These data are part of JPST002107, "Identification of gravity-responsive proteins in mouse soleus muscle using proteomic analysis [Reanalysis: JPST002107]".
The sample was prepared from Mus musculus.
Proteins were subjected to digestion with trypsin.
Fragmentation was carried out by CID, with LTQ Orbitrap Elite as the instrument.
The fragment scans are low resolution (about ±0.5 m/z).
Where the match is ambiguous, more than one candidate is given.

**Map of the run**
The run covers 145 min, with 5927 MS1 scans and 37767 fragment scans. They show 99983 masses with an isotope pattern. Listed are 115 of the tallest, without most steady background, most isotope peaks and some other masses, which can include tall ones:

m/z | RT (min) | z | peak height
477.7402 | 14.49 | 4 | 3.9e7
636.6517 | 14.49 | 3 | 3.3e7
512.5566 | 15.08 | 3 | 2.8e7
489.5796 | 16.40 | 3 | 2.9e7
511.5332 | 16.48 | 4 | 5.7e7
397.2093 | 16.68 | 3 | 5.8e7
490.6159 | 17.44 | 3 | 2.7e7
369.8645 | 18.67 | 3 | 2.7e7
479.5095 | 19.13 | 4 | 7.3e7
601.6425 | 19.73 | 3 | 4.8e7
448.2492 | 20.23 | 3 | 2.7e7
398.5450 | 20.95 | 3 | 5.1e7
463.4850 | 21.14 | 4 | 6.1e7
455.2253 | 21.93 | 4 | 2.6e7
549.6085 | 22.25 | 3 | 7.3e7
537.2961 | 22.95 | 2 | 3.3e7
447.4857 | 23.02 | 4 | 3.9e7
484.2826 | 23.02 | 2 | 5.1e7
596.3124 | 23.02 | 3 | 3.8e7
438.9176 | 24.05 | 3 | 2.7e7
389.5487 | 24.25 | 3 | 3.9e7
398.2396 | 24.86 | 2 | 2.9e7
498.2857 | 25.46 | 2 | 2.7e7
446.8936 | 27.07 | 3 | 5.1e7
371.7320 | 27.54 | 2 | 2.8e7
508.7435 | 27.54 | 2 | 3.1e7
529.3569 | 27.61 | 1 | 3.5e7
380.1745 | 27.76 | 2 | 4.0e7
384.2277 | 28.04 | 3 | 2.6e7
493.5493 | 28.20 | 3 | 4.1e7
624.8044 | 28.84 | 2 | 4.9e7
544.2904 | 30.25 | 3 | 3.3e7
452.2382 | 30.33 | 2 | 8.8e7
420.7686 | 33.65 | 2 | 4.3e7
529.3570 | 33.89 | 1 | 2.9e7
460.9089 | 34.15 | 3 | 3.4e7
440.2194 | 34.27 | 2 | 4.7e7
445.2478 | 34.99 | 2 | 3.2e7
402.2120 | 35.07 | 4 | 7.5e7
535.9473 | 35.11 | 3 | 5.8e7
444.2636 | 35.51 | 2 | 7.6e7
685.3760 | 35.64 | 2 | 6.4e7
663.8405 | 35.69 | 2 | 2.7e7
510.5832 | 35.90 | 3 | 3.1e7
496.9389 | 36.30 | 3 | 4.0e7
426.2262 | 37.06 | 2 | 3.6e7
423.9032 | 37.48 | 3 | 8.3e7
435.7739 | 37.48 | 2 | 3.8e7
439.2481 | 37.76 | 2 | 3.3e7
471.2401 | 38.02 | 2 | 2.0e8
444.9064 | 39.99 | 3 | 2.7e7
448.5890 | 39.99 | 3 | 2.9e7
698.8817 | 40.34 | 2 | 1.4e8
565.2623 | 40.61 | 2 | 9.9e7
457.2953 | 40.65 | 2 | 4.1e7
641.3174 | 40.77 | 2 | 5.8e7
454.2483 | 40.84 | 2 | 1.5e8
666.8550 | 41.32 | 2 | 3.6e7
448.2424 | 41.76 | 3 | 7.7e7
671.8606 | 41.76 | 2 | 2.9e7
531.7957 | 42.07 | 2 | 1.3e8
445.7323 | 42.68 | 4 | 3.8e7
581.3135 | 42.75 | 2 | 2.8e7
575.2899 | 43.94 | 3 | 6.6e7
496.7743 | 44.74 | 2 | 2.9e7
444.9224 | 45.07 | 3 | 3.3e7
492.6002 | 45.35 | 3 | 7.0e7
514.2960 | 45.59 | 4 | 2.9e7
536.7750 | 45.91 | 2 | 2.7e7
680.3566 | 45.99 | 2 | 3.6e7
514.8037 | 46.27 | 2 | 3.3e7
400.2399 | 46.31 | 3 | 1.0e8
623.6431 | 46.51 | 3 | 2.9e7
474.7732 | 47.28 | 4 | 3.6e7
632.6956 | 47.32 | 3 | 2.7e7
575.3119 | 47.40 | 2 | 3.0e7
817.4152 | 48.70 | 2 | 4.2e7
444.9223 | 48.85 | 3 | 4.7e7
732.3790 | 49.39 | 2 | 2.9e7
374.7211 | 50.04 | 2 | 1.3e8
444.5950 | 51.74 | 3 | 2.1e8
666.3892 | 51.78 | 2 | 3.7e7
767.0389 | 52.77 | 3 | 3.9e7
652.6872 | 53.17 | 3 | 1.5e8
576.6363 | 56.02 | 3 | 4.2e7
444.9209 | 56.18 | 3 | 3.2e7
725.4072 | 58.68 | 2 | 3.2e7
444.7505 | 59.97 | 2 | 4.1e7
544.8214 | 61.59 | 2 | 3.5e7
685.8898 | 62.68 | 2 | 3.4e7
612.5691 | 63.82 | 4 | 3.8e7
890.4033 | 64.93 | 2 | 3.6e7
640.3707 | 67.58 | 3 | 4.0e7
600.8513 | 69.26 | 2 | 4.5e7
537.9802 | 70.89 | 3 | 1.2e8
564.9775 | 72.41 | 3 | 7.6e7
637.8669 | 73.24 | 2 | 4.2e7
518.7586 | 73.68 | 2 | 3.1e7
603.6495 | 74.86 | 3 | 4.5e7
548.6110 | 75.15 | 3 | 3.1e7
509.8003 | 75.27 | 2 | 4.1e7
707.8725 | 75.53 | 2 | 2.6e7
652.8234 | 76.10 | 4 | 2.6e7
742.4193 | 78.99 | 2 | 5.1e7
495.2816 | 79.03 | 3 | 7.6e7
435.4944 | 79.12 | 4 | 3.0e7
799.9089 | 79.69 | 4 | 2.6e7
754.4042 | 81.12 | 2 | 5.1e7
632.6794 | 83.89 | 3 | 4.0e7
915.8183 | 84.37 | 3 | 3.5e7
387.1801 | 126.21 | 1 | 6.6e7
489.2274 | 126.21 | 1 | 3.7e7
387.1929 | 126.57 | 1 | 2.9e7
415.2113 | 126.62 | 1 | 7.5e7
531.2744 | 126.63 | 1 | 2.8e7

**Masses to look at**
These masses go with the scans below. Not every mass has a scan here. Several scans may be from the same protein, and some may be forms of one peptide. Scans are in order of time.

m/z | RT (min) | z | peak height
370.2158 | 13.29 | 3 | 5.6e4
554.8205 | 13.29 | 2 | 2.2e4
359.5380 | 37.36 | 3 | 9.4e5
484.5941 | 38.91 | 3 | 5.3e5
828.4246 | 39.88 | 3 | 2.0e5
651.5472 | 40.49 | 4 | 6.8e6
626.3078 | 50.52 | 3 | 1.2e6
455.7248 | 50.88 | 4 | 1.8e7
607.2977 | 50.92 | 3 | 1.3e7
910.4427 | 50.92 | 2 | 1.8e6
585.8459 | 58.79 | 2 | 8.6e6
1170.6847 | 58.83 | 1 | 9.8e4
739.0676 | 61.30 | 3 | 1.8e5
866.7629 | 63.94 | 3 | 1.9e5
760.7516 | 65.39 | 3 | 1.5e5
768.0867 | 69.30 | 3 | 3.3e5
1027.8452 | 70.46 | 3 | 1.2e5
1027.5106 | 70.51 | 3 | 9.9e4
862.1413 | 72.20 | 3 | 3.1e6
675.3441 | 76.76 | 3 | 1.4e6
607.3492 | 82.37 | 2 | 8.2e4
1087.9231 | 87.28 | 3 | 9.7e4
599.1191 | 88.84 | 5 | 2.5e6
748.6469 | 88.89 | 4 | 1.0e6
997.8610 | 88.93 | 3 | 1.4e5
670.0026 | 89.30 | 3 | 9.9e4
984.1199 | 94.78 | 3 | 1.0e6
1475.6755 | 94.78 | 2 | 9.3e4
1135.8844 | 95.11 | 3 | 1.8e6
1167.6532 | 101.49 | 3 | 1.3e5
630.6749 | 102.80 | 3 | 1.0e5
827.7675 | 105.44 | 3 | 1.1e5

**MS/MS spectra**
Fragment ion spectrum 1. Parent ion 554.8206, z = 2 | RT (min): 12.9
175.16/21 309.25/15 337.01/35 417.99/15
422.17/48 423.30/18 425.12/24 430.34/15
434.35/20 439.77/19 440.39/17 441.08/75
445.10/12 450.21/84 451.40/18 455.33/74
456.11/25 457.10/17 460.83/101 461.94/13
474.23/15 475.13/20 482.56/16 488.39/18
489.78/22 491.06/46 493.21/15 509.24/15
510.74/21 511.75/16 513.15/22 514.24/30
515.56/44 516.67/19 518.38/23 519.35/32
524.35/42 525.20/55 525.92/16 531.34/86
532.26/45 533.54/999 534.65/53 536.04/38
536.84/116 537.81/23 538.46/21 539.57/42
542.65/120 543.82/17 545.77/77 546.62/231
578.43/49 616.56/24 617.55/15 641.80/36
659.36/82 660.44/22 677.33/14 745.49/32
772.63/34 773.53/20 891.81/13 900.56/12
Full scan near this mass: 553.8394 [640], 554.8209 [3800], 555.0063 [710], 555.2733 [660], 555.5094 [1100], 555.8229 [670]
Top hit: AGAHLKGGAK[+43.0058]R
Estimated confidence: 85%
From: Glyceraldehyde-3-phosphate dehydrogenase (Gapdh, P16858)
Fragment ions: {"175.16": "y1", "337.01": "b4", "450.21": "b5", "451.40": "b5 13C", "455.33": "y8 2+", "514.24": "y5-NH3", "519.35": "y10 2+", "531.34": "y5", "545.77": "parent-H2O 2+", "578.43": "b6", "659.36": "y6", "660.44": "y6 13C", "745.49": "b9-H2O", "772.63": "y7", "773.53": "y7 13C"}

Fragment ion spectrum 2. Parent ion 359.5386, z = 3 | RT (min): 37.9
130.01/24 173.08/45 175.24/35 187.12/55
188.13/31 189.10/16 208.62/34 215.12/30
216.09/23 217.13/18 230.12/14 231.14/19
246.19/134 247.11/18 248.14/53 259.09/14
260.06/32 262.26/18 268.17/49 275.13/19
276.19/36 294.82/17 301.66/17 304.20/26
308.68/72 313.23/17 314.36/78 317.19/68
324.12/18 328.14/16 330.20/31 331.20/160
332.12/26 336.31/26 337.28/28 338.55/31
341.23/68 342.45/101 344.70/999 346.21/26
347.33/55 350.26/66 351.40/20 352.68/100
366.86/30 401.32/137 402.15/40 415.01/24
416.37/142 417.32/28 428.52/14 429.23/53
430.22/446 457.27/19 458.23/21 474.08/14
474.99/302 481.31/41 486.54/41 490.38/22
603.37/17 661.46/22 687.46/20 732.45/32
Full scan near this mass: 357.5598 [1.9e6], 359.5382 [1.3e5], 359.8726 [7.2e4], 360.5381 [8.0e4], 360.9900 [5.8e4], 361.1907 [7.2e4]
Top hit: [+57.0215]-AFKAWAVAR
Estimated confidence: 70%
From: Albumin (Alb, P07724), if the peptide is right
Fragment ions: {"175.24": "y1", "246.19": "y2", "248.14": "a2", "276.19": "b2", "331.20": "b5 2+", "337.28": "y6 2+", "366.86": "b6 2+", "401.32": "y7 2+", "416.37": "y4 or b7 2+", "474.99": "y8 2+", "661.46": "b5", "732.45": "b6"}

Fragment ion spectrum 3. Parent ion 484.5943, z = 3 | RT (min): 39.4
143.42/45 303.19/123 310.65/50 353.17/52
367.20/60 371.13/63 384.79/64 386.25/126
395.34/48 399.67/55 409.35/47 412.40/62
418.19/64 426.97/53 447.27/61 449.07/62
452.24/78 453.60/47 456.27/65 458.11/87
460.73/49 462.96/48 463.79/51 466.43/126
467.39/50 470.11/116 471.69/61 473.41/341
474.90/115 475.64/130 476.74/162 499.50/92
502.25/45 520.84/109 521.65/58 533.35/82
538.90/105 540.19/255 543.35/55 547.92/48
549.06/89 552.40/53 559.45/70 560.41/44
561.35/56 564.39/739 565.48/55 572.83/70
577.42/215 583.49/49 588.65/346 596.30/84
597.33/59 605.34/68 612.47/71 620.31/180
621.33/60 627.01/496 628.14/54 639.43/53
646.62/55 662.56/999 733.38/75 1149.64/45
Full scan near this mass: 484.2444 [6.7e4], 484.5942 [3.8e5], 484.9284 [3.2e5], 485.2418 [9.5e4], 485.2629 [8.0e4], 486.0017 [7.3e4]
Top hit: KAVLFC[+57.0215]LSDDKR
Estimated confidence: 99%
From: Cofilin-2 (Cfl2, P45591)
Fragment ions: {"303.19": "y2", "367.20": "y6 2+", "395.34": "b4-NH3", "412.40": "b4", "418.19": "y3", "447.27": "y7 2+", "520.84": "y8 2+", "533.35": "y4", "559.45": "b5", "577.42": "y9 2+", "620.31": "y5", "621.33": "y5 13C", "627.01": "y10 2+", "639.43": "b11 2+", "662.56": "y11 2+", "733.38": "y6", "1149.64": "b10"}

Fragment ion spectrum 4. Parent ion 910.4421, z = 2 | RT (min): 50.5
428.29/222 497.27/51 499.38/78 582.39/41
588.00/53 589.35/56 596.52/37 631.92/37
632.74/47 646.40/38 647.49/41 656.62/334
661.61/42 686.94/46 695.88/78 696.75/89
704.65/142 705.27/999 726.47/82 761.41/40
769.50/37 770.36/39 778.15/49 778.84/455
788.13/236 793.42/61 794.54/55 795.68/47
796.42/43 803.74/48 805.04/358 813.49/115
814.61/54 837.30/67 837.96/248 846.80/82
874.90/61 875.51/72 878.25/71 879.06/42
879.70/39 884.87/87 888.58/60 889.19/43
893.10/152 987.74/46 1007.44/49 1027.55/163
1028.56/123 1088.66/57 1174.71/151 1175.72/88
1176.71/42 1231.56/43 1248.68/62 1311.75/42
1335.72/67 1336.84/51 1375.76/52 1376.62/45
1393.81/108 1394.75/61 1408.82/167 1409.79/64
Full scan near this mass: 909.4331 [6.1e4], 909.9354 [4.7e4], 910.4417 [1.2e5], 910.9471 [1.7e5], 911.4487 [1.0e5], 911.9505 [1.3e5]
Top hit: TYFPHFDVSHGSAQVK
Estimated confidence: 99%
From: Alpha globin 1 (Hba-a1, Q91VB8)
Fragment ions: {"428.29": "y4-NH3", "588.00": "y11 2+", "589.35": "y6", "646.40": "b5", "656.62": "y12 2+", "705.27": "y13 2+", "726.47": "y7", "778.84": "y14 2+", "788.13": "b14 2+", "793.42": "b6", "796.42": "y8-NH3", "813.49": "y8", "814.61": "y8 13C", "1007.44": "b8", "1027.55": "y10", "1028.56": "y10 13C", "1174.71": "y11", "1175.72": "y11 13C", "1231.56": "b10", "1311.75": "y12", "1375.76": "b12", "1376.62": "b12 13C", "1408.82": "y13", "1409.79": "y13 13C"}

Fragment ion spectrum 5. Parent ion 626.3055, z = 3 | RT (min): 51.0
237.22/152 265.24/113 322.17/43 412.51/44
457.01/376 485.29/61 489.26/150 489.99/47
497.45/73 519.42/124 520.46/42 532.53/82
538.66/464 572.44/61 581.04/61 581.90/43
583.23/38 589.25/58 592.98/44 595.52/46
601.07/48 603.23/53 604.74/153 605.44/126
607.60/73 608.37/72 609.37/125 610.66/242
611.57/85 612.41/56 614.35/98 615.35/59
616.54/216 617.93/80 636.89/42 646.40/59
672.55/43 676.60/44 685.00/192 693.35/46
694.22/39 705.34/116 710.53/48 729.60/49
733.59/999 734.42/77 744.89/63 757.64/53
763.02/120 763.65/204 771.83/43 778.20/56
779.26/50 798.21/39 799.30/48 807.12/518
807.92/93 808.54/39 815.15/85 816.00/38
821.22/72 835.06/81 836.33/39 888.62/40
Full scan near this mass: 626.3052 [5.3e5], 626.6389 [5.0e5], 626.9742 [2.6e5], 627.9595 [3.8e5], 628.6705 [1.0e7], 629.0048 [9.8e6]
Relative to scan 4, this peptide measures about 57.03 Da heavier. Moved by the same mass, divided by the ion's charge: that scan's y12 2+ to 685.00 (y13 2+ here), y13 2+ to 733.59 (y14 2+ here), y14 2+ to 807.12 (y15 2+ here).
Top hit: TYFPHFDVSHGSAQVKG
Estimated confidence: 50%
Could also be: TYFPHFDVSH[+57.0215]GSAQVK, 20%
More than one peptide fits the precursor and some of the fragments.
From: Alpha globin 1 (Hba-a1, Q91VB8), if the peptide is right
Fragment ions (first sequence): {"237.22": "a2", "265.24": "b2", "457.01": "y13 3+", "489.26": "y14 3+", "538.66": "y15 3+ or b9-H2O 2+", "589.25": "y6", "616.54": "y12 2+ or b10 2+", "685.00": "y13 2+", "733.59": "y14 2+", "807.12": "y15 2+", "888.62": "y16 2+"}

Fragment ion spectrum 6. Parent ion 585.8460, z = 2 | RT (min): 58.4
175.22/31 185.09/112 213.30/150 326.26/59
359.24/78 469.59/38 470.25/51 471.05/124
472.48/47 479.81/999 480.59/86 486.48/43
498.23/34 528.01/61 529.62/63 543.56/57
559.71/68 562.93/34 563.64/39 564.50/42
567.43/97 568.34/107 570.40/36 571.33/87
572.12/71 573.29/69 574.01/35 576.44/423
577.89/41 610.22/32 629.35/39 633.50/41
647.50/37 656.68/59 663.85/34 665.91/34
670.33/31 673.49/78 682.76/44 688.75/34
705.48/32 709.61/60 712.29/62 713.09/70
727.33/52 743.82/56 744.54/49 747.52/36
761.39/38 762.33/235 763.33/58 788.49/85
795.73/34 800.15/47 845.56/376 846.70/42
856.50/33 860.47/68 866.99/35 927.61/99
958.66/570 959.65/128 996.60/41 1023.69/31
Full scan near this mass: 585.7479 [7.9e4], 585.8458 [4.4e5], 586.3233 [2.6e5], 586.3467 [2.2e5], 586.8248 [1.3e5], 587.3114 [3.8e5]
Top hit: LVLGDNSLAIR
Estimated confidence: 99%
From: Aspartate aminotransferase, cytoplasmic (Got1, P05201)
Fragment ions: {"175.22": "y1", "213.30": "b2", "326.26": "b3", "359.24": "y3", "471.05": "y9-H2O 2+", "472.48": "y4", "479.81": "y9 2+", "576.44": "parent-H2O 2+", "673.49": "y6", "788.49": "y7", "845.56": "y8", "846.70": "y8 13C", "958.66": "y9", "959.65": "y9 13C", "996.60": "b10"}

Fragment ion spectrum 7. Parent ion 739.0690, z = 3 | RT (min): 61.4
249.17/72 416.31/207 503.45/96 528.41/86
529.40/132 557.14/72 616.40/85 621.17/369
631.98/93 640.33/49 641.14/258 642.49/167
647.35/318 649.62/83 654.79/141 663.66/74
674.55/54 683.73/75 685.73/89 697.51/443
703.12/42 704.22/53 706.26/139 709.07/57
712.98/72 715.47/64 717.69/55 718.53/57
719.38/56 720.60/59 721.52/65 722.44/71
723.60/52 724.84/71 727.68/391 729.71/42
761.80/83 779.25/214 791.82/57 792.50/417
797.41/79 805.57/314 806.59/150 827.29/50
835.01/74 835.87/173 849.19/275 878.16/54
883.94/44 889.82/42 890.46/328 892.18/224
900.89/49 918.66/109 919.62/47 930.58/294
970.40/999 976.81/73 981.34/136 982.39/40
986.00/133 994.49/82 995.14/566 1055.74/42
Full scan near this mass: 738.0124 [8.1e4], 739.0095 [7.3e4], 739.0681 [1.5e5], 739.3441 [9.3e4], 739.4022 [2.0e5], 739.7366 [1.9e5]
Top hit: QVEYLVNEK[+57.0215]HIYLLPSGR
Estimated confidence: 55%
Could also be: QVEYLVNE[+57.0215]KHIYLLPSGR, 10%; QVEYLVNEKH[+57.0215]IYLLPSGR, 10%
Same sequence; the site is what is uncertain.
From: Aspartate aminotransferase, cytoplasmic (Got1, P05201), if the peptide is right
Fragment ions (first sequence): {"416.31": "y4", "528.41": "y9 2+ or y13 3+", "529.40": "y5", "616.40": "b5-NH3", "621.17": "y10 2+", "642.49": "y6", "649.62": "b10 2+", "685.73": "y11 2+", "706.26": "b11 2+", "715.47": "b6-NH3", "805.57": "y7", "806.59": "y7 13C", "918.66": "y8", "919.62": "y8 13C", "994.49": "y16 2+", "1055.74": "y9"}

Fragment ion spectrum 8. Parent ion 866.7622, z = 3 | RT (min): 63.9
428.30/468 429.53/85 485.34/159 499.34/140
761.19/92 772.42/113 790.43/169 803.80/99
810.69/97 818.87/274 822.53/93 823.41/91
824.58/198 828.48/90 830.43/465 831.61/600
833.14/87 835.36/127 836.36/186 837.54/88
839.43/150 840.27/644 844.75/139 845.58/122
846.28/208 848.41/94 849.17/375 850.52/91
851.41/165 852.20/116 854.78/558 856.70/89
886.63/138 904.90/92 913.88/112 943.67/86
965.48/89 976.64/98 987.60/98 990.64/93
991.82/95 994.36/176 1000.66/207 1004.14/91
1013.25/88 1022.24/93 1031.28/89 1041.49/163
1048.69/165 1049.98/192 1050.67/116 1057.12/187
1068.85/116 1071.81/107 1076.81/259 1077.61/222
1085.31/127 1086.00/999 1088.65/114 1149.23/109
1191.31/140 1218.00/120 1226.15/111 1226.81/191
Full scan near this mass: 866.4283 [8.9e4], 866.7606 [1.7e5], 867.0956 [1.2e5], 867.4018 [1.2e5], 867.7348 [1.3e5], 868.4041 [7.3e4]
Top hit: YDNSLK[+58.0055]IVSNASC[+57.0215]TTNC[+57.0215]LAPLAK
Estimated confidence: 30%
From: Glyceraldehyde-3-phosphate dehydrogenase (Gapdh, P16858), if the peptide is right
Fragment ions: {"428.30": "y4", "499.34": "y5", "772.42": "y7", "886.63": "y8", "913.88": "b16 2+", "987.60": "y9", "1050.67": "b18 2+", "1086.00": "b19 2+", "1088.65": "y10", "1191.31": "b21 2+", "1226.81": "b22 2+"}

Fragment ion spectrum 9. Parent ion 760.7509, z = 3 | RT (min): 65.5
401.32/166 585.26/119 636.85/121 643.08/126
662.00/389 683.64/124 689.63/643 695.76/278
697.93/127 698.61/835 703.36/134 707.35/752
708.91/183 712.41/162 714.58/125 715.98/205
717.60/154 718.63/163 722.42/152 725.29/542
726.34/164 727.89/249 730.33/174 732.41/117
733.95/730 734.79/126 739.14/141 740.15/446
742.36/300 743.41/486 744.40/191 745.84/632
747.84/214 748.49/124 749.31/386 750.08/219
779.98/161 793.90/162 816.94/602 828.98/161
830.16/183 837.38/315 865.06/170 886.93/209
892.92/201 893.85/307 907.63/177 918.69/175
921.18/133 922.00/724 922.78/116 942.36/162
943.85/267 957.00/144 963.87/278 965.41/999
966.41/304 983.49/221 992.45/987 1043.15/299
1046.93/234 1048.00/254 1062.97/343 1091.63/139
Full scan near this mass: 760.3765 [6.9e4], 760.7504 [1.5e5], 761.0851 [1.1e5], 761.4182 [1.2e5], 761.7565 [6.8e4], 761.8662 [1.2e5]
Top hit: VPTPNVSVVDLTC[+57.0215]RLEK[+57.0215]PAK
Estimated confidence: 45%
Could also be: VPTPNVSVVDLTC[+57.0215]RLE[+57.0215]KPAK, 25%
Same sequence; the site is what is uncertain.
From: Glyceraldehyde-3-phosphate dehydrogenase (Gapdh, P16858), if the peptide is right
Fragment ions (first sequence): {"662.00": "y17 3+", "695.76": "b7 or y18 3+", "793.90": "y13 2+", "837.38": "y14 2+", "886.93": "y15 2+", "893.85": "b9", "943.85": "y16 2+", "992.45": "y17 2+"}

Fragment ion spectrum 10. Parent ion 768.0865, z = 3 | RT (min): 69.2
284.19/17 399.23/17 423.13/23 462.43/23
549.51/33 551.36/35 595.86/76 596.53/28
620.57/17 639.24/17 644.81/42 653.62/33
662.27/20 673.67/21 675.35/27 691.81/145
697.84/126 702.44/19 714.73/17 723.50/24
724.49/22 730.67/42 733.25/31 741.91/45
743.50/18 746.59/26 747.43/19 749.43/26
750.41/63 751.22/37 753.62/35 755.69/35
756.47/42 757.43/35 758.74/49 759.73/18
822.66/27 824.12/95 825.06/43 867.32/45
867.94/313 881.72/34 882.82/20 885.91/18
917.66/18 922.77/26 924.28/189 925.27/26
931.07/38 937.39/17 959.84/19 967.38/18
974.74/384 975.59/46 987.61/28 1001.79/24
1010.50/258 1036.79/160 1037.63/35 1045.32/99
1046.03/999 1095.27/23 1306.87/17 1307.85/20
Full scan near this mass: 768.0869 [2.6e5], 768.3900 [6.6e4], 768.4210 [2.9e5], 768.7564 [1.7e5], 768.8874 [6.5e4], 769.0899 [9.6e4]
Top hit: IVAATLSDPELFKEWK[+57.0215]GNVK
Estimated confidence: 40%
Could also be: IVAATLSDPELFKE[+57.0215]WKGNVK, 20%; IVAATLSDPELFK[+57.0215]EWKGNVK, 10%
Same sequence; the site is what is uncertain.
From: Aspartate aminotransferase, cytoplasmic (Got1, P05201), if the peptide is right
Fragment ions (first sequence): {"551.36": "b6-H2O", "653.62": "y10 2+", "691.81": "y18-H2O 3+ or y18-NH3 3+", "697.84": "y18 3+", "824.12": "y13 2+", "867.94": "y14 2+", "924.28": "y15 2+", "974.74": "y16 2+", "1010.50": "y17 2+", "1036.79": "y18-H2O 2+", "1046.03": "y18 2+", "1095.27": "y19 2+"}

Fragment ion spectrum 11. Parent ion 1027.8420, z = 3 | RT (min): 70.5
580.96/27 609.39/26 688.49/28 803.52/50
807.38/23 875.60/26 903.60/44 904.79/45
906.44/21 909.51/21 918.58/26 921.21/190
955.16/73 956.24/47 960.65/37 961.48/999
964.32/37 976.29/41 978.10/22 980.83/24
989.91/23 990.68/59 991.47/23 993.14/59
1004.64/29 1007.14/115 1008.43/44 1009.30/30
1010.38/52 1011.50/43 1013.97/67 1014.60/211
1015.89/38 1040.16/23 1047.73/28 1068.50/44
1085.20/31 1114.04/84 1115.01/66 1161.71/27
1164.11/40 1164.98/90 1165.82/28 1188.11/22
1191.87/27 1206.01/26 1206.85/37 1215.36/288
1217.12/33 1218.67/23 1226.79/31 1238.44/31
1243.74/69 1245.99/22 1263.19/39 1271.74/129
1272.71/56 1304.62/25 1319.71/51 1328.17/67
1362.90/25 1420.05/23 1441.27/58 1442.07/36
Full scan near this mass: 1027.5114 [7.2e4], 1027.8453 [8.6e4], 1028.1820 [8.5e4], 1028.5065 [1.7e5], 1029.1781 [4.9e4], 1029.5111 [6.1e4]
Top hit: no reliable match

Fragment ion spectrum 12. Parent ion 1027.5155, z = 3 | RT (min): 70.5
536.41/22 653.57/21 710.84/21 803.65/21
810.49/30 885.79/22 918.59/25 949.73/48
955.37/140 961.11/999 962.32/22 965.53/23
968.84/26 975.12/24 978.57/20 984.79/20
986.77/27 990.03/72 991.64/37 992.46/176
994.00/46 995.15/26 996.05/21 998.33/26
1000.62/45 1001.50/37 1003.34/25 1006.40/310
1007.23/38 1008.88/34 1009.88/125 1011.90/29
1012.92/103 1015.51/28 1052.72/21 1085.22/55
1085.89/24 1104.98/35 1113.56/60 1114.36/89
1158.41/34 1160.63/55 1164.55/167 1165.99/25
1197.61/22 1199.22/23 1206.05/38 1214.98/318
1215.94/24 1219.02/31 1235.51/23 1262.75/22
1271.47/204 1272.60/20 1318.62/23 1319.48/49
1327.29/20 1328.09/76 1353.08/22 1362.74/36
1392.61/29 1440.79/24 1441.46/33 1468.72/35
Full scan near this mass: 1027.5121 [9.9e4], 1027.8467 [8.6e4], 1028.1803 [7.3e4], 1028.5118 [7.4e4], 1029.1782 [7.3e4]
Top hit: LSPELLTTGSFETKDVSDIEDDKDGIQK
Estimated confidence: 90%
From: Hexokinase-2 (Hk2, O08528)
Fragment ions: {"918.59": "y8", "961.11": "b18 2+ or y26 3+", "1085.22": "y19 2+", "1113.56": "y20 2+", "1160.63": "y10", "1214.98": "y22 2+", "1271.47": "y23 2+", "1362.74": "y12", "1440.79": "y26 2+"}

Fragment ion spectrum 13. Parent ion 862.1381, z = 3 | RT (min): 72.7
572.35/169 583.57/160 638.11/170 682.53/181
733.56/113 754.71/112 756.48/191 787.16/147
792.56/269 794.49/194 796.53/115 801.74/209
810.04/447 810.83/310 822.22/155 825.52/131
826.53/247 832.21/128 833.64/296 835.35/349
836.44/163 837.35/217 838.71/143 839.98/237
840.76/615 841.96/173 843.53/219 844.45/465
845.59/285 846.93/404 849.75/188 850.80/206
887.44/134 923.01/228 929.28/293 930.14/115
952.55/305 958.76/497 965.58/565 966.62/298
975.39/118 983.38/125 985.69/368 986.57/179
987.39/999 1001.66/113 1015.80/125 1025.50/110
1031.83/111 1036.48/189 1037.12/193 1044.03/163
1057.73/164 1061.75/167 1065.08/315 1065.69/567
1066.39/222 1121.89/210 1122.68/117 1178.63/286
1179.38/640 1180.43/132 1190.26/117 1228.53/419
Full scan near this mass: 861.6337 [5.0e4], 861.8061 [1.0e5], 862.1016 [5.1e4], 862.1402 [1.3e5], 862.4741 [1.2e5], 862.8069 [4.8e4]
Top hit: KVNLGVGAYRTDESQ[+0.9840]PWVLPVVR
Estimated confidence: 30%
Could also be: KVN[+0.9840]LGVGAYRTDESQPWVLPVVR, 30%; KVNLGVGAYRTDESQPWVLPVVR selected as M+1, 20%
From: Aspartate aminotransferase, cytoplasmic (Got1, P05201)
Fragment ions (first sequence): {"583.57": "y5", "638.11": "b12 2+", "682.53": "y6", "958.76": "y16 2+", "965.58": "y8", "966.62": "y8 13C", "987.39": "y17 2+", "1001.66": "b18 2+", "1037.12": "y18 2+", "1065.69": "y19 2+", "1179.38": "y21 2+", "1228.53": "y22 2+"}

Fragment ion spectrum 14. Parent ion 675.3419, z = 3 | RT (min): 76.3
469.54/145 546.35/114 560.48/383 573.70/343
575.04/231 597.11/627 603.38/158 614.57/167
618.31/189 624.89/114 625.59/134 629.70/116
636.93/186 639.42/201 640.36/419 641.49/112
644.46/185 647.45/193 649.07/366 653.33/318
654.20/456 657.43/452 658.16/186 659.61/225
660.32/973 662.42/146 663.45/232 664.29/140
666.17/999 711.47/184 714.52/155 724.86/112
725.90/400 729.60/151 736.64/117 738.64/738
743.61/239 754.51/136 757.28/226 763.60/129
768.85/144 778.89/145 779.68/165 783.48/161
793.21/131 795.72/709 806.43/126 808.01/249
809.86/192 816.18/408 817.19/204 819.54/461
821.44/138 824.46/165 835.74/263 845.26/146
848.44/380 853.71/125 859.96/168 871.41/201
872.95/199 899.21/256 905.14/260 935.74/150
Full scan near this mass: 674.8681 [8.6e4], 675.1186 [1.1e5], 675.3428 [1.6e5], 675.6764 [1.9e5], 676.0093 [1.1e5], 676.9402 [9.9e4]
Top hit: none found

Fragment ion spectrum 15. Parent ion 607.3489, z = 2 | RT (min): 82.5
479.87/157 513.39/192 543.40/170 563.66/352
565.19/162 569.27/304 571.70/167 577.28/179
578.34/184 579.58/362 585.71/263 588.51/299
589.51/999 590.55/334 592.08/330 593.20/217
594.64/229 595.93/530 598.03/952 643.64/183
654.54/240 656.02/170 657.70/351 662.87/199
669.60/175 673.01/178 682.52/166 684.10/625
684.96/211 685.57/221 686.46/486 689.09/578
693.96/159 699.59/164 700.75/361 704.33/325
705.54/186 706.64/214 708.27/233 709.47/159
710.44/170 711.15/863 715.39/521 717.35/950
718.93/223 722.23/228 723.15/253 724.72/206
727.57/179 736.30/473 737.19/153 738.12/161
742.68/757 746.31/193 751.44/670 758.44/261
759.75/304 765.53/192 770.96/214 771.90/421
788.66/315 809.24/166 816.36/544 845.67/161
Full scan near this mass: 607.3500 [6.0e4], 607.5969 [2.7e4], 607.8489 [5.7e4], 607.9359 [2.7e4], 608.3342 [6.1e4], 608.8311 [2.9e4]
Top hit: [+43.0058]-LVLGDNSLAIR
Estimated confidence: 35%
From: Aspartate aminotransferase, cytoplasmic (Got1, P05201), if the peptide is right
Fragment ions: {"788.66": "y7"}

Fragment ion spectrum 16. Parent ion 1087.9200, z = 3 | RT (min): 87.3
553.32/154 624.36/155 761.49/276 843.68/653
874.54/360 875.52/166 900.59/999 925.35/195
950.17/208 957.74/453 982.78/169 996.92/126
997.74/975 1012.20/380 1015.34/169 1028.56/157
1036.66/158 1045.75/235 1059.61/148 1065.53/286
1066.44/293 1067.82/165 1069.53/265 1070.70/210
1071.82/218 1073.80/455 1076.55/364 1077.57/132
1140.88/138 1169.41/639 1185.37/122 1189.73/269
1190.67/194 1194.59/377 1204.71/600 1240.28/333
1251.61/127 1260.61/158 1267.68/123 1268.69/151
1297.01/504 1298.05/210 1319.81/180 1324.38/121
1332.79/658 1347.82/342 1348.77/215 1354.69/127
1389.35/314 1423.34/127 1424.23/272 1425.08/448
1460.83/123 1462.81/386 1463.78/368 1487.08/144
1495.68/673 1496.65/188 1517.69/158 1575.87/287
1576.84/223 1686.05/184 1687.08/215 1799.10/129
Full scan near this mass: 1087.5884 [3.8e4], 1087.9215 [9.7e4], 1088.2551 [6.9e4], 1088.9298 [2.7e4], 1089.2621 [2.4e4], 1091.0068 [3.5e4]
Top hit: unidentified

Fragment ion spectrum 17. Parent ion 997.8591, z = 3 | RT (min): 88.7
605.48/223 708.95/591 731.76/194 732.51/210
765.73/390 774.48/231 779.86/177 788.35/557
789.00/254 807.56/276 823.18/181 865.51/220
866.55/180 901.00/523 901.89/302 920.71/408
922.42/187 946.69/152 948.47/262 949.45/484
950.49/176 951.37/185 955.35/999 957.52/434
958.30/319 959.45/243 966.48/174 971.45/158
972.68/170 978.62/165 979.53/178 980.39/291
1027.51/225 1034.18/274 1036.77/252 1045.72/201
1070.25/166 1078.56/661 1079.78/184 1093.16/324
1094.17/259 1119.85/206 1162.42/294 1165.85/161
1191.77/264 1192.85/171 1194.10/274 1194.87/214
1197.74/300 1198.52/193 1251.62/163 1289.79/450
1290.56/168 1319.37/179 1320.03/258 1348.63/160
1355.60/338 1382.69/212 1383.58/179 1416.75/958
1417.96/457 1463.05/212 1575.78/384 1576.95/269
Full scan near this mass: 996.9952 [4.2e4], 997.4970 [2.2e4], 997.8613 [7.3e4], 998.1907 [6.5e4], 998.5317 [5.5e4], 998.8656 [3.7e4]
Top hit: KVADALANAAGHLDDLPGALSALSDLHAHK
Estimated confidence: 99%
From: Alpha globin 1 (Hba-a1, Q91VB8)
Fragment ions: {"605.48": "y5", "708.95": "y14 2+", "765.73": "y15 2+", "788.35": "b16 2+", "807.56": "y7", "823.18": "y16 2+", "865.51": "b18 2+", "901.00": "b19 2+", "920.71": "y8", "922.42": "y28 3+", "955.35": "y29 3+", "957.52": "b20 2+", "1034.18": "y20 2+", "1036.77": "b22 2+", "1078.56": "y10", "1093.16": "b23 2+", "1162.42": "y23 2+", "1191.77": "y11", "1192.85": "y11 13C", "1194.10": "b25 2+", "1197.74": "y24 2+", "1289.79": "y26 2+", "1319.37": "b27 2+", "1382.69": "y28 2+", "1416.75": "y14", "1575.78": "b16", "1576.95": "b16 13C"}

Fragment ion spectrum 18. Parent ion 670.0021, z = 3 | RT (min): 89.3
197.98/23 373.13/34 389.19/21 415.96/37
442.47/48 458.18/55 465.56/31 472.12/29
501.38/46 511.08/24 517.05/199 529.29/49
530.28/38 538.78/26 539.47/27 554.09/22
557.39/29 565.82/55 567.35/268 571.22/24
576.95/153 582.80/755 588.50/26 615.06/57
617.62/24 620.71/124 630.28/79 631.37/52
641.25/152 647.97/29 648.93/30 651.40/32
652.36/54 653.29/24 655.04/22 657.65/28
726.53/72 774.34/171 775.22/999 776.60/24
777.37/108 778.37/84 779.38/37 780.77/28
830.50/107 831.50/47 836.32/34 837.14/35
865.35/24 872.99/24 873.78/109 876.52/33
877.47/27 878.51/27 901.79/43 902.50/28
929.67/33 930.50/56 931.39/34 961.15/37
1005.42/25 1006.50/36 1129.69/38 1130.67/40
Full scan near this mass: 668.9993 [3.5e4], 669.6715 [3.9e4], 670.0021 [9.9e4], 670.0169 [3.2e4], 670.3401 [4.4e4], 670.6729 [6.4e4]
Top hit: C[+57.0215]IAQMVSSQAANIRSGWK selected as M+1
Estimated confidence: 45%
From: Brefeldin A-inhibited guanine nucleotide-exchange protein 2 (Arfgef2, A2A5R2), if the peptide is right
Fragment ions: {"1005.42": "b9", "1130.67": "y10"}

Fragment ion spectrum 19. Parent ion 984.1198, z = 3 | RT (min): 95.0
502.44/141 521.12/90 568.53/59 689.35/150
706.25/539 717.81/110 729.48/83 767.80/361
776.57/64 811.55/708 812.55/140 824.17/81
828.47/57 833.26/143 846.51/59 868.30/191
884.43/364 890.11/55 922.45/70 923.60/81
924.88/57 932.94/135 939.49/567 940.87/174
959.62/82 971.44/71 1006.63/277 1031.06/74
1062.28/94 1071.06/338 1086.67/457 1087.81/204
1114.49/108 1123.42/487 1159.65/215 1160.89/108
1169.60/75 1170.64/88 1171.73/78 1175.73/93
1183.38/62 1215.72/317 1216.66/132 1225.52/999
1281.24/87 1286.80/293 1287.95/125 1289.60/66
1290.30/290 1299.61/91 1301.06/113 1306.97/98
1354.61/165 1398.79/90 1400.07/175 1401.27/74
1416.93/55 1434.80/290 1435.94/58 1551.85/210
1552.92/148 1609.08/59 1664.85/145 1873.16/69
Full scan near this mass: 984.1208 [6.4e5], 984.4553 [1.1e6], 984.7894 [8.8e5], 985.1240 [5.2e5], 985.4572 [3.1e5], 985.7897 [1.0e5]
Top hit: C[+57.0215]C[+57.0215]AEANPPAC[+57.0215]YGTVLAEFQPLVEEPK
Estimated confidence: 90%
From: Albumin (Alb, P07724)
Fragment ions: {"502.44": "y4", "521.12": "b4", "689.35": "b6-NH3", "706.25": "b6", "717.81": "b13-H2O 2+", "776.57": "b14 2+", "811.55": "y7", "812.55": "y7 13C", "824.17": "b15-H2O 2+", "833.26": "b15 2+", "868.30": "b16 2+", "922.45": "y8-NH3", "932.94": "b17 2+", "939.49": "y8", "971.44": "b9", "1006.63": "b18 2+", "1086.67": "y9", "1087.81": "y9 13C", "1114.49": "b10-NH3 or y20-H2O 2+", "1123.42": "y20 2+", "1175.73": "b21 2+", "1215.72": "y10", "1216.66": "y10 13C", "1225.52": "b22 2+", "1286.80": "y11", "1287.95": "y11 13C", "1289.60": "b23 2+", "1306.97": "y24-H2O 2+", "1400.07": "y12", "1401.27": "y12 13C", "1551.85": "b14", "1552.92": "b14 13C", "1664.85": "b15"}

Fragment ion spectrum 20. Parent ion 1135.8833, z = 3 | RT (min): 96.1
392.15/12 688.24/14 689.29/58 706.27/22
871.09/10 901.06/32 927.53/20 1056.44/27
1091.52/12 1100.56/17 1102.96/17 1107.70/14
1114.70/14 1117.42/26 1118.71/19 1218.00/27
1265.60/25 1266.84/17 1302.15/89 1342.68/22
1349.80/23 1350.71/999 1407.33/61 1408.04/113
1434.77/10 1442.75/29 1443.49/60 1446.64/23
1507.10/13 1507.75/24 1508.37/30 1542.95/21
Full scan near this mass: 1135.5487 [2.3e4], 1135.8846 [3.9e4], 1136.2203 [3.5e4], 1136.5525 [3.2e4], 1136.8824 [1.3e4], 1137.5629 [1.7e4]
Top hit: C[+57.0215]C[+57.0215]AEANPPAC[+57.0215]YGTVLAEFQPLVEEPKNLVK selected as M+1
Estimated confidence: 80%
Could also be: C[+57.0215]C[+57.0215]AEANPPAC[+57.0215]YGTVLAEFQPLVEEPKN[+0.9840]LVK, 5%
From: Albumin (Alb, P07724)
Fragment ions (first sequence): {"392.15": "b3", "689.29": "b6-NH3", "706.27": "b6", "927.53": "y16 2+", "1056.44": "y19 2+", "1218.00": "y21 2+", "1265.60": "y11", "1302.15": "y23 2+", "1350.71": "y24 2+", "1407.33": "y25 2+", "1442.75": "y26 2+", "1507.75": "y27 2+", "1542.95": "y28 2+"}

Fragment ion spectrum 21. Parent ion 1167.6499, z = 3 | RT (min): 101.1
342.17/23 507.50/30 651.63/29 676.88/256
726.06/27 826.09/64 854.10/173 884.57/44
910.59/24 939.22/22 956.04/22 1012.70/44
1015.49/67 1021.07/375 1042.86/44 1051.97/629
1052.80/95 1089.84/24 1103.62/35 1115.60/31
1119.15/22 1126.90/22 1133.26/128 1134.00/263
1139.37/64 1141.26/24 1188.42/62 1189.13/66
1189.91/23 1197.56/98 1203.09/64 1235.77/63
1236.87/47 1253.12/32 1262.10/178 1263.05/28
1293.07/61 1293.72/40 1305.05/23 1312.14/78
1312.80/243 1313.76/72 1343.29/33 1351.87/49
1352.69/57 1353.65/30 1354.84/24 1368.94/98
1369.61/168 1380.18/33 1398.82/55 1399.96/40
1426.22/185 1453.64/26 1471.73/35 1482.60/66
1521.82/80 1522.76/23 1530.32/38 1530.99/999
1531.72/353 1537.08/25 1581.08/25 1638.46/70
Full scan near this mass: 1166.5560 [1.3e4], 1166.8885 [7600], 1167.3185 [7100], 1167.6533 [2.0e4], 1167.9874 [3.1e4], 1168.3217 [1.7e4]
Top hit: LLDVPILLTEQYPEGLGPTVPELGAQ[+0.9840]GIRPVSK
Estimated confidence: 45%
From: Isochorismatase domain-containing protein 2A (Isoc2a, P85094), if the peptide is right
Fragment ions: {"342.17": "b3", "507.50": "y10 2+", "676.88": "y13 2+", "854.10": "y17 2+", "910.59": "y18 2+", "939.22": "y19 2+", "1021.07": "y29 3+", "1051.97": "y21 2+", "1134.00": "y22 2+", "1197.56": "y23 2+", "1235.77": "b11", "1236.87": "b11 13C", "1262.10": "y24 2+", "1312.80": "y25 2+", "1352.69": "y13", "1353.65": "y13 13C", "1369.61": "y26 2+", "1398.82": "b12", "1399.96": "b12 13C", "1426.22": "y27 2+", "1482.60": "y28 2+", "1521.82": "y29-H2O 2+", "1530.99": "y29 2+"}

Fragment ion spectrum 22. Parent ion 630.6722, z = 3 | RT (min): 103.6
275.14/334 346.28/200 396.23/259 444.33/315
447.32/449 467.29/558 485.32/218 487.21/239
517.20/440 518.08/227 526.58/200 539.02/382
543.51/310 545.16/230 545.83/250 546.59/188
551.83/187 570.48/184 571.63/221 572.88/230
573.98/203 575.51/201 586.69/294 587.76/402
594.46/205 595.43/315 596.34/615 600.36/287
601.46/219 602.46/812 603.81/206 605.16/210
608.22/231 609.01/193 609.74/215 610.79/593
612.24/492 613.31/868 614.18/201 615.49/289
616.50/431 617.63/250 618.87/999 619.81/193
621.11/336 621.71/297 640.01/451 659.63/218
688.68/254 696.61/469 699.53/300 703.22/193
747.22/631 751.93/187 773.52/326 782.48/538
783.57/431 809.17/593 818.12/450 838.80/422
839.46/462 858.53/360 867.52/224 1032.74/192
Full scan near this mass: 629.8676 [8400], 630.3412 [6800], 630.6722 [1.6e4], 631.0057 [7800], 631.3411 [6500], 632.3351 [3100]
Top hit: [+43.0058]-IVAATLSDPELFKEWK
Estimated confidence: 75%
From: Aspartate aminotransferase, cytoplasmic (Got1, P05201), if the peptide is right
Fragment ions: {"539.02": "y8 2+", "545.83": "y14 3+", "594.46": "b6-H2O", "596.34": "y9 2+", "612.24": "b6", "640.01": "y10 2+", "696.61": "y11 2+", "699.53": "b7", "747.22": "y12 2+", "782.48": "y13 2+", "818.12": "y14 2+", "867.52": "y15 2+"}

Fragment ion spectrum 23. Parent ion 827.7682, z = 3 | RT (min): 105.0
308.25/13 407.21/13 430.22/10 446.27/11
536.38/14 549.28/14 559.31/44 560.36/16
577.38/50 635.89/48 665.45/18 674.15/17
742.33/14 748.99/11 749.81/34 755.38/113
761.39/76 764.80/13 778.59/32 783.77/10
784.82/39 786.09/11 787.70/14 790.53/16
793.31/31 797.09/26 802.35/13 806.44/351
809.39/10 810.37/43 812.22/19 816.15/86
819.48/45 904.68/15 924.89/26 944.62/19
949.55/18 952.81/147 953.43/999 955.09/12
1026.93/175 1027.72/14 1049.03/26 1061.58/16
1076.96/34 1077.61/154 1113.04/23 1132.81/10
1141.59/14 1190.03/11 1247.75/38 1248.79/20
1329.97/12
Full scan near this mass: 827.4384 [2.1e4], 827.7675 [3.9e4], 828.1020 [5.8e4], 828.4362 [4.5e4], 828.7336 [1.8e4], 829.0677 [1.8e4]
Top hit: LSQTFPNADFAEITK[+57.0215]LATDLTK
Estimated confidence: 15%
Could also be: LSQTFPNADFAE[+57.0215]ITKLATDLTK, 10%; LSQTFPNAD[+57.0215]FAEITKLATDLTK, 10%
Same sequence; the site is what is uncertain.
From: Albumin (Alb, P07724), if the peptide is right
Fragment ions (first sequence): {"635.89": "y17 3+", "755.38": "y20-H2O 3+", "952.81": "y17 2+ or b17 2+", "1026.93": "y18 2+", "1076.96": "y19 2+"}

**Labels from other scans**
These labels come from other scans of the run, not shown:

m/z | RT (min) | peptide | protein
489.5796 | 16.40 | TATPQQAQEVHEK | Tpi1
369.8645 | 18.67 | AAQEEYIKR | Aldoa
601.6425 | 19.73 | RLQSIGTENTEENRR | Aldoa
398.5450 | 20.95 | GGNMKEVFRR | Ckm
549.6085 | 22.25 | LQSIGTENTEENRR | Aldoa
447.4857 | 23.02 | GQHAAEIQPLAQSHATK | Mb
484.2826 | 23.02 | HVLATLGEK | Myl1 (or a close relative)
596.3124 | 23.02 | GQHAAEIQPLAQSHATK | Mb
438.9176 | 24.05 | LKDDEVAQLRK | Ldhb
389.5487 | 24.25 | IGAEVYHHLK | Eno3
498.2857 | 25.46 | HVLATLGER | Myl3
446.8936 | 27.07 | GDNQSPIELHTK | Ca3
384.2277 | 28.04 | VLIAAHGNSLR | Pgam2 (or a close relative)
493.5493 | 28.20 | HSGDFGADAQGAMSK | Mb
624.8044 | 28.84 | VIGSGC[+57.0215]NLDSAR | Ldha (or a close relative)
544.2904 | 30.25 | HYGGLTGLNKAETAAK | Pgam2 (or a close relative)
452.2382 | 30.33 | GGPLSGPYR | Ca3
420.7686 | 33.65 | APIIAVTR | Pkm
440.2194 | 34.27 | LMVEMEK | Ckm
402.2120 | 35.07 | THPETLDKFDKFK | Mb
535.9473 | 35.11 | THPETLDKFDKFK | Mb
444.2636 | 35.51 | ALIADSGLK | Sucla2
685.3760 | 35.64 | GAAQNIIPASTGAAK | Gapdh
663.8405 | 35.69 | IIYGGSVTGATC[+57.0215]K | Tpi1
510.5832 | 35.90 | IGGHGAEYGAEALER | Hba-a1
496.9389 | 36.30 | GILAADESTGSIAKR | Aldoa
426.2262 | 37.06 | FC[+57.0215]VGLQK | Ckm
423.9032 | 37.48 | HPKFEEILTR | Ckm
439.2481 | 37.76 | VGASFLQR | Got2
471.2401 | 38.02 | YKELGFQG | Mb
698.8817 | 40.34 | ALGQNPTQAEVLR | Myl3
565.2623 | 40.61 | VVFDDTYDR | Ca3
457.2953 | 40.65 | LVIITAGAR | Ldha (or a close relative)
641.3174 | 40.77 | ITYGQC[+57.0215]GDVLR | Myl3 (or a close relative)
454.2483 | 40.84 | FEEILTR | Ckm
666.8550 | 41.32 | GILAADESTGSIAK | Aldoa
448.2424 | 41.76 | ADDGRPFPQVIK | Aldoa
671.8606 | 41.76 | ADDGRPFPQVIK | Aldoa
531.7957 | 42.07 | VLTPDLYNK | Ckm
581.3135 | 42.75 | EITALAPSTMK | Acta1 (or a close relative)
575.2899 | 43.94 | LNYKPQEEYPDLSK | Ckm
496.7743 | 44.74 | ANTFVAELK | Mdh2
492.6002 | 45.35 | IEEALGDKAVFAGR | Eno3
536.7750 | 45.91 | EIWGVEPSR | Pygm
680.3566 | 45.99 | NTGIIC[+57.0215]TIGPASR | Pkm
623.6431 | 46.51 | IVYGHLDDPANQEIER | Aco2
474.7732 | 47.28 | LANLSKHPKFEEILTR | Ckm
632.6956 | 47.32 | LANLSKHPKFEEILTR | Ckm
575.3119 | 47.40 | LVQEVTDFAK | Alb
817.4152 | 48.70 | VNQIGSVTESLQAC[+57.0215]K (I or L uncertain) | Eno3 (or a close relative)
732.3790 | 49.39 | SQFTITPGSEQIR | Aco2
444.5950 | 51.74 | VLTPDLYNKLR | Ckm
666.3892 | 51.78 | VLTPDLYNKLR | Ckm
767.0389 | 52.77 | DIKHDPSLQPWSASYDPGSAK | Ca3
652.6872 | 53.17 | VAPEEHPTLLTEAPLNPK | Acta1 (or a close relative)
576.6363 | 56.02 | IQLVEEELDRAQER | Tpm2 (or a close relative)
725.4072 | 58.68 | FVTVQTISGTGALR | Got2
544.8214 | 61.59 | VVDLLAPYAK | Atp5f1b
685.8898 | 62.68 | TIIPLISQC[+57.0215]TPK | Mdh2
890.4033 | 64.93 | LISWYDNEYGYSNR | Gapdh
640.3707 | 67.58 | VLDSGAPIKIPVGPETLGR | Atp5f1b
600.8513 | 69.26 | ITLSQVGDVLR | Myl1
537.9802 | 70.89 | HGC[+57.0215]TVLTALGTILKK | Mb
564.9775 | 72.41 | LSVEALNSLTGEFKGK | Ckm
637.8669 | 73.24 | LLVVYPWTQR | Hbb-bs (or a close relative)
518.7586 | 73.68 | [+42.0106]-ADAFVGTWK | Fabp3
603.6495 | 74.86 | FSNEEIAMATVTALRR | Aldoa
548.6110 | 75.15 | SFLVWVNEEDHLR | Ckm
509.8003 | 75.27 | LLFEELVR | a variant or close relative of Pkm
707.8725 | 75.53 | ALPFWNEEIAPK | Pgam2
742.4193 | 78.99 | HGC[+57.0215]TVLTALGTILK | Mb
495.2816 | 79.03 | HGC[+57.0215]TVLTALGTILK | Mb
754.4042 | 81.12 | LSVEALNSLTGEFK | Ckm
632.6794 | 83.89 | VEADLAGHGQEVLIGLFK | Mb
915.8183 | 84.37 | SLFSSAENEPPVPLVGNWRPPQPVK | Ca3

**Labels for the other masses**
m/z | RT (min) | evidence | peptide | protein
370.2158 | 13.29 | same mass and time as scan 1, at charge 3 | AGAHLKGGAK[+43.0058]R | Gapdh
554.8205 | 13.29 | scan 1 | AGAHLKGGAK[+43.0058]R | Gapdh
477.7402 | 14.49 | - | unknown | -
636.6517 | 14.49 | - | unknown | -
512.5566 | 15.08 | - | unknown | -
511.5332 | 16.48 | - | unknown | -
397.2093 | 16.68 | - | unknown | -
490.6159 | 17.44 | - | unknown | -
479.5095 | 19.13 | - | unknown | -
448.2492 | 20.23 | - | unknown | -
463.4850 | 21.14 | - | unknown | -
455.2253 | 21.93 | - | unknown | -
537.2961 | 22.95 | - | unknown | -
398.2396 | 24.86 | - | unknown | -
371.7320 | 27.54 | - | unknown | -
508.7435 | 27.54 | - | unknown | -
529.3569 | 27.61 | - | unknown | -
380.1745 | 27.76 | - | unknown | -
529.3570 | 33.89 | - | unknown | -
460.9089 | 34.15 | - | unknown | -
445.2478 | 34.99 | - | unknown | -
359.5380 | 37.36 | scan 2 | [+57.0215]-AFKAWAVAR (uncertain) | Alb, if the peptide is right
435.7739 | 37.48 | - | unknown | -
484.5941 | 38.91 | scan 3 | KAVLFC[+57.0215]LSDDKR | Cfl2
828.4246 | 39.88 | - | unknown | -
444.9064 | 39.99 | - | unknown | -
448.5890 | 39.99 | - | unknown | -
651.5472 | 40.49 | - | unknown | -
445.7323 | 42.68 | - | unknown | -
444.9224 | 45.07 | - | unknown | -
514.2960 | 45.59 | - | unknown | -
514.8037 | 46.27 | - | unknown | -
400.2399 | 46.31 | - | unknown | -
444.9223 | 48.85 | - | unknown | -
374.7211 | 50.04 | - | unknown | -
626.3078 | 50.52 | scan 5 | TYFPHFDVSHGSAQVKG (uncertain) | Hba-a1, if the peptide is right
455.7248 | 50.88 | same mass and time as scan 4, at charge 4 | TYFPHFDVSHGSAQVK | Hba-a1
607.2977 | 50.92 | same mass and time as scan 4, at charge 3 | TYFPHFDVSHGSAQVK | Hba-a1
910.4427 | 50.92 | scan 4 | TYFPHFDVSHGSAQVK | Hba-a1
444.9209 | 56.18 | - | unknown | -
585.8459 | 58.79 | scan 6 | LVLGDNSLAIR | Got1
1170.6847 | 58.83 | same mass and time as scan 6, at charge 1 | LVLGDNSLAIR | Got1
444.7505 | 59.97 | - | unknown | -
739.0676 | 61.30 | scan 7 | QVEYLVNEK[+57.0215]HIYLLPSGR (uncertain) | Got1, if the peptide is right
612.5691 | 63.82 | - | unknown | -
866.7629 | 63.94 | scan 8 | YDNSLK[+58.0055]IVSNASC[+57.0215]TTNC[+57.0215]LAPLAK (only a guess) | Gapdh, if the peptide is right
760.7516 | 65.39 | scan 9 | VPTPNVSVVDLTC[+57.0215]RLEK[+57.0215]PAK (only a guess) | Gapdh, if the peptide is right
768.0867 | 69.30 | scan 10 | IVAATLSDPELFKEWK[+57.0215]GNVK (only a guess) | Got1, if the peptide is right
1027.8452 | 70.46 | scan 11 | unknown | -
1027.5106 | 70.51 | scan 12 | LSPELLTTGSFETKDVSDIEDDKDGIQK | Hk2
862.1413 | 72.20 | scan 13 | KVNLGVGAYRTDESQ[+0.9840]PWVLPVVR (modification uncertain) | Got1
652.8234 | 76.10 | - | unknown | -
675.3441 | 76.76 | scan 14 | unknown | -
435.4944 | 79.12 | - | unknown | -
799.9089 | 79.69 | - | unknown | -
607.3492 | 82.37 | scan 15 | [+43.0058]-LVLGDNSLAIR (only a guess) | Got1, if the peptide is right
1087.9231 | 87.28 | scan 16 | unknown | -
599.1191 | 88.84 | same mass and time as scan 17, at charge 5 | KVADALANAAGHLDDLPGALSALSDLHAHK | Hba-a1
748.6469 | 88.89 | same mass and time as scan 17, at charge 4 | KVADALANAAGHLDDLPGALSALSDLHAHK | Hba-a1
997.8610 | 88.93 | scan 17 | KVADALANAAGHLDDLPGALSALSDLHAHK | Hba-a1
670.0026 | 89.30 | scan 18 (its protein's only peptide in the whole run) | C[+57.0215]IAQMVSSQAANIRSGWK selected as M+1 (only a guess) | Arfgef2, if the peptide is right (rests on one peptide)
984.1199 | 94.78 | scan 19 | C[+57.0215]C[+57.0215]AEANPPAC[+57.0215]YGTVLAEFQPLVEEPK | Alb
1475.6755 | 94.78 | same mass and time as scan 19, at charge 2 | C[+57.0215]C[+57.0215]AEANPPAC[+57.0215]YGTVLAEFQPLVEEPK | Alb
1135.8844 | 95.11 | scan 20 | C[+57.0215]C[+57.0215]AEANPPAC[+57.0215]YGTVLAEFQPLVEEPKNLVK selected as M+1 (modification uncertain) | Alb
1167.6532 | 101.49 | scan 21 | LLDVPILLTEQYPEGLGPTVPELGAQ[+0.9840]GIRPVSK (only a guess) | Isoc2a, if the peptide is right
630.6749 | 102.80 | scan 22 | [+43.0058]-IVAATLSDPELFKEWK (uncertain) | Got1, if the peptide is right
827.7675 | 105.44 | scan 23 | LSQTFPNADFAEITK[+57.0215]LATDLTK (only a guess) | Alb, if the peptide is right
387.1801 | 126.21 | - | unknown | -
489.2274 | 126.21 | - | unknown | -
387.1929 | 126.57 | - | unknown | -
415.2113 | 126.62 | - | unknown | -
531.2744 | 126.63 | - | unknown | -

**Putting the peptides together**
- Scans 4 and 17: 2 peptides of Alpha globin 1 (Hba-a1, Q91VB8). These scans cover residues 42-57 and 62-91 of its 142 residues. Scan 5 may belong here too.
- Scans 6 and 13: 2 peptides of Aspartate aminotransferase, cytoplasmic (Got1, P05201). These scans cover residues 33-55 and 87-97 of its 413 residues. Scans 7, 10, 15 and 22 may belong here too.
- Scans 19 and 20: 2 peptides of Albumin (Alb, P07724). These scans cover residues 384-413 of its 608 residues. Scans 2 and 23 may belong here too.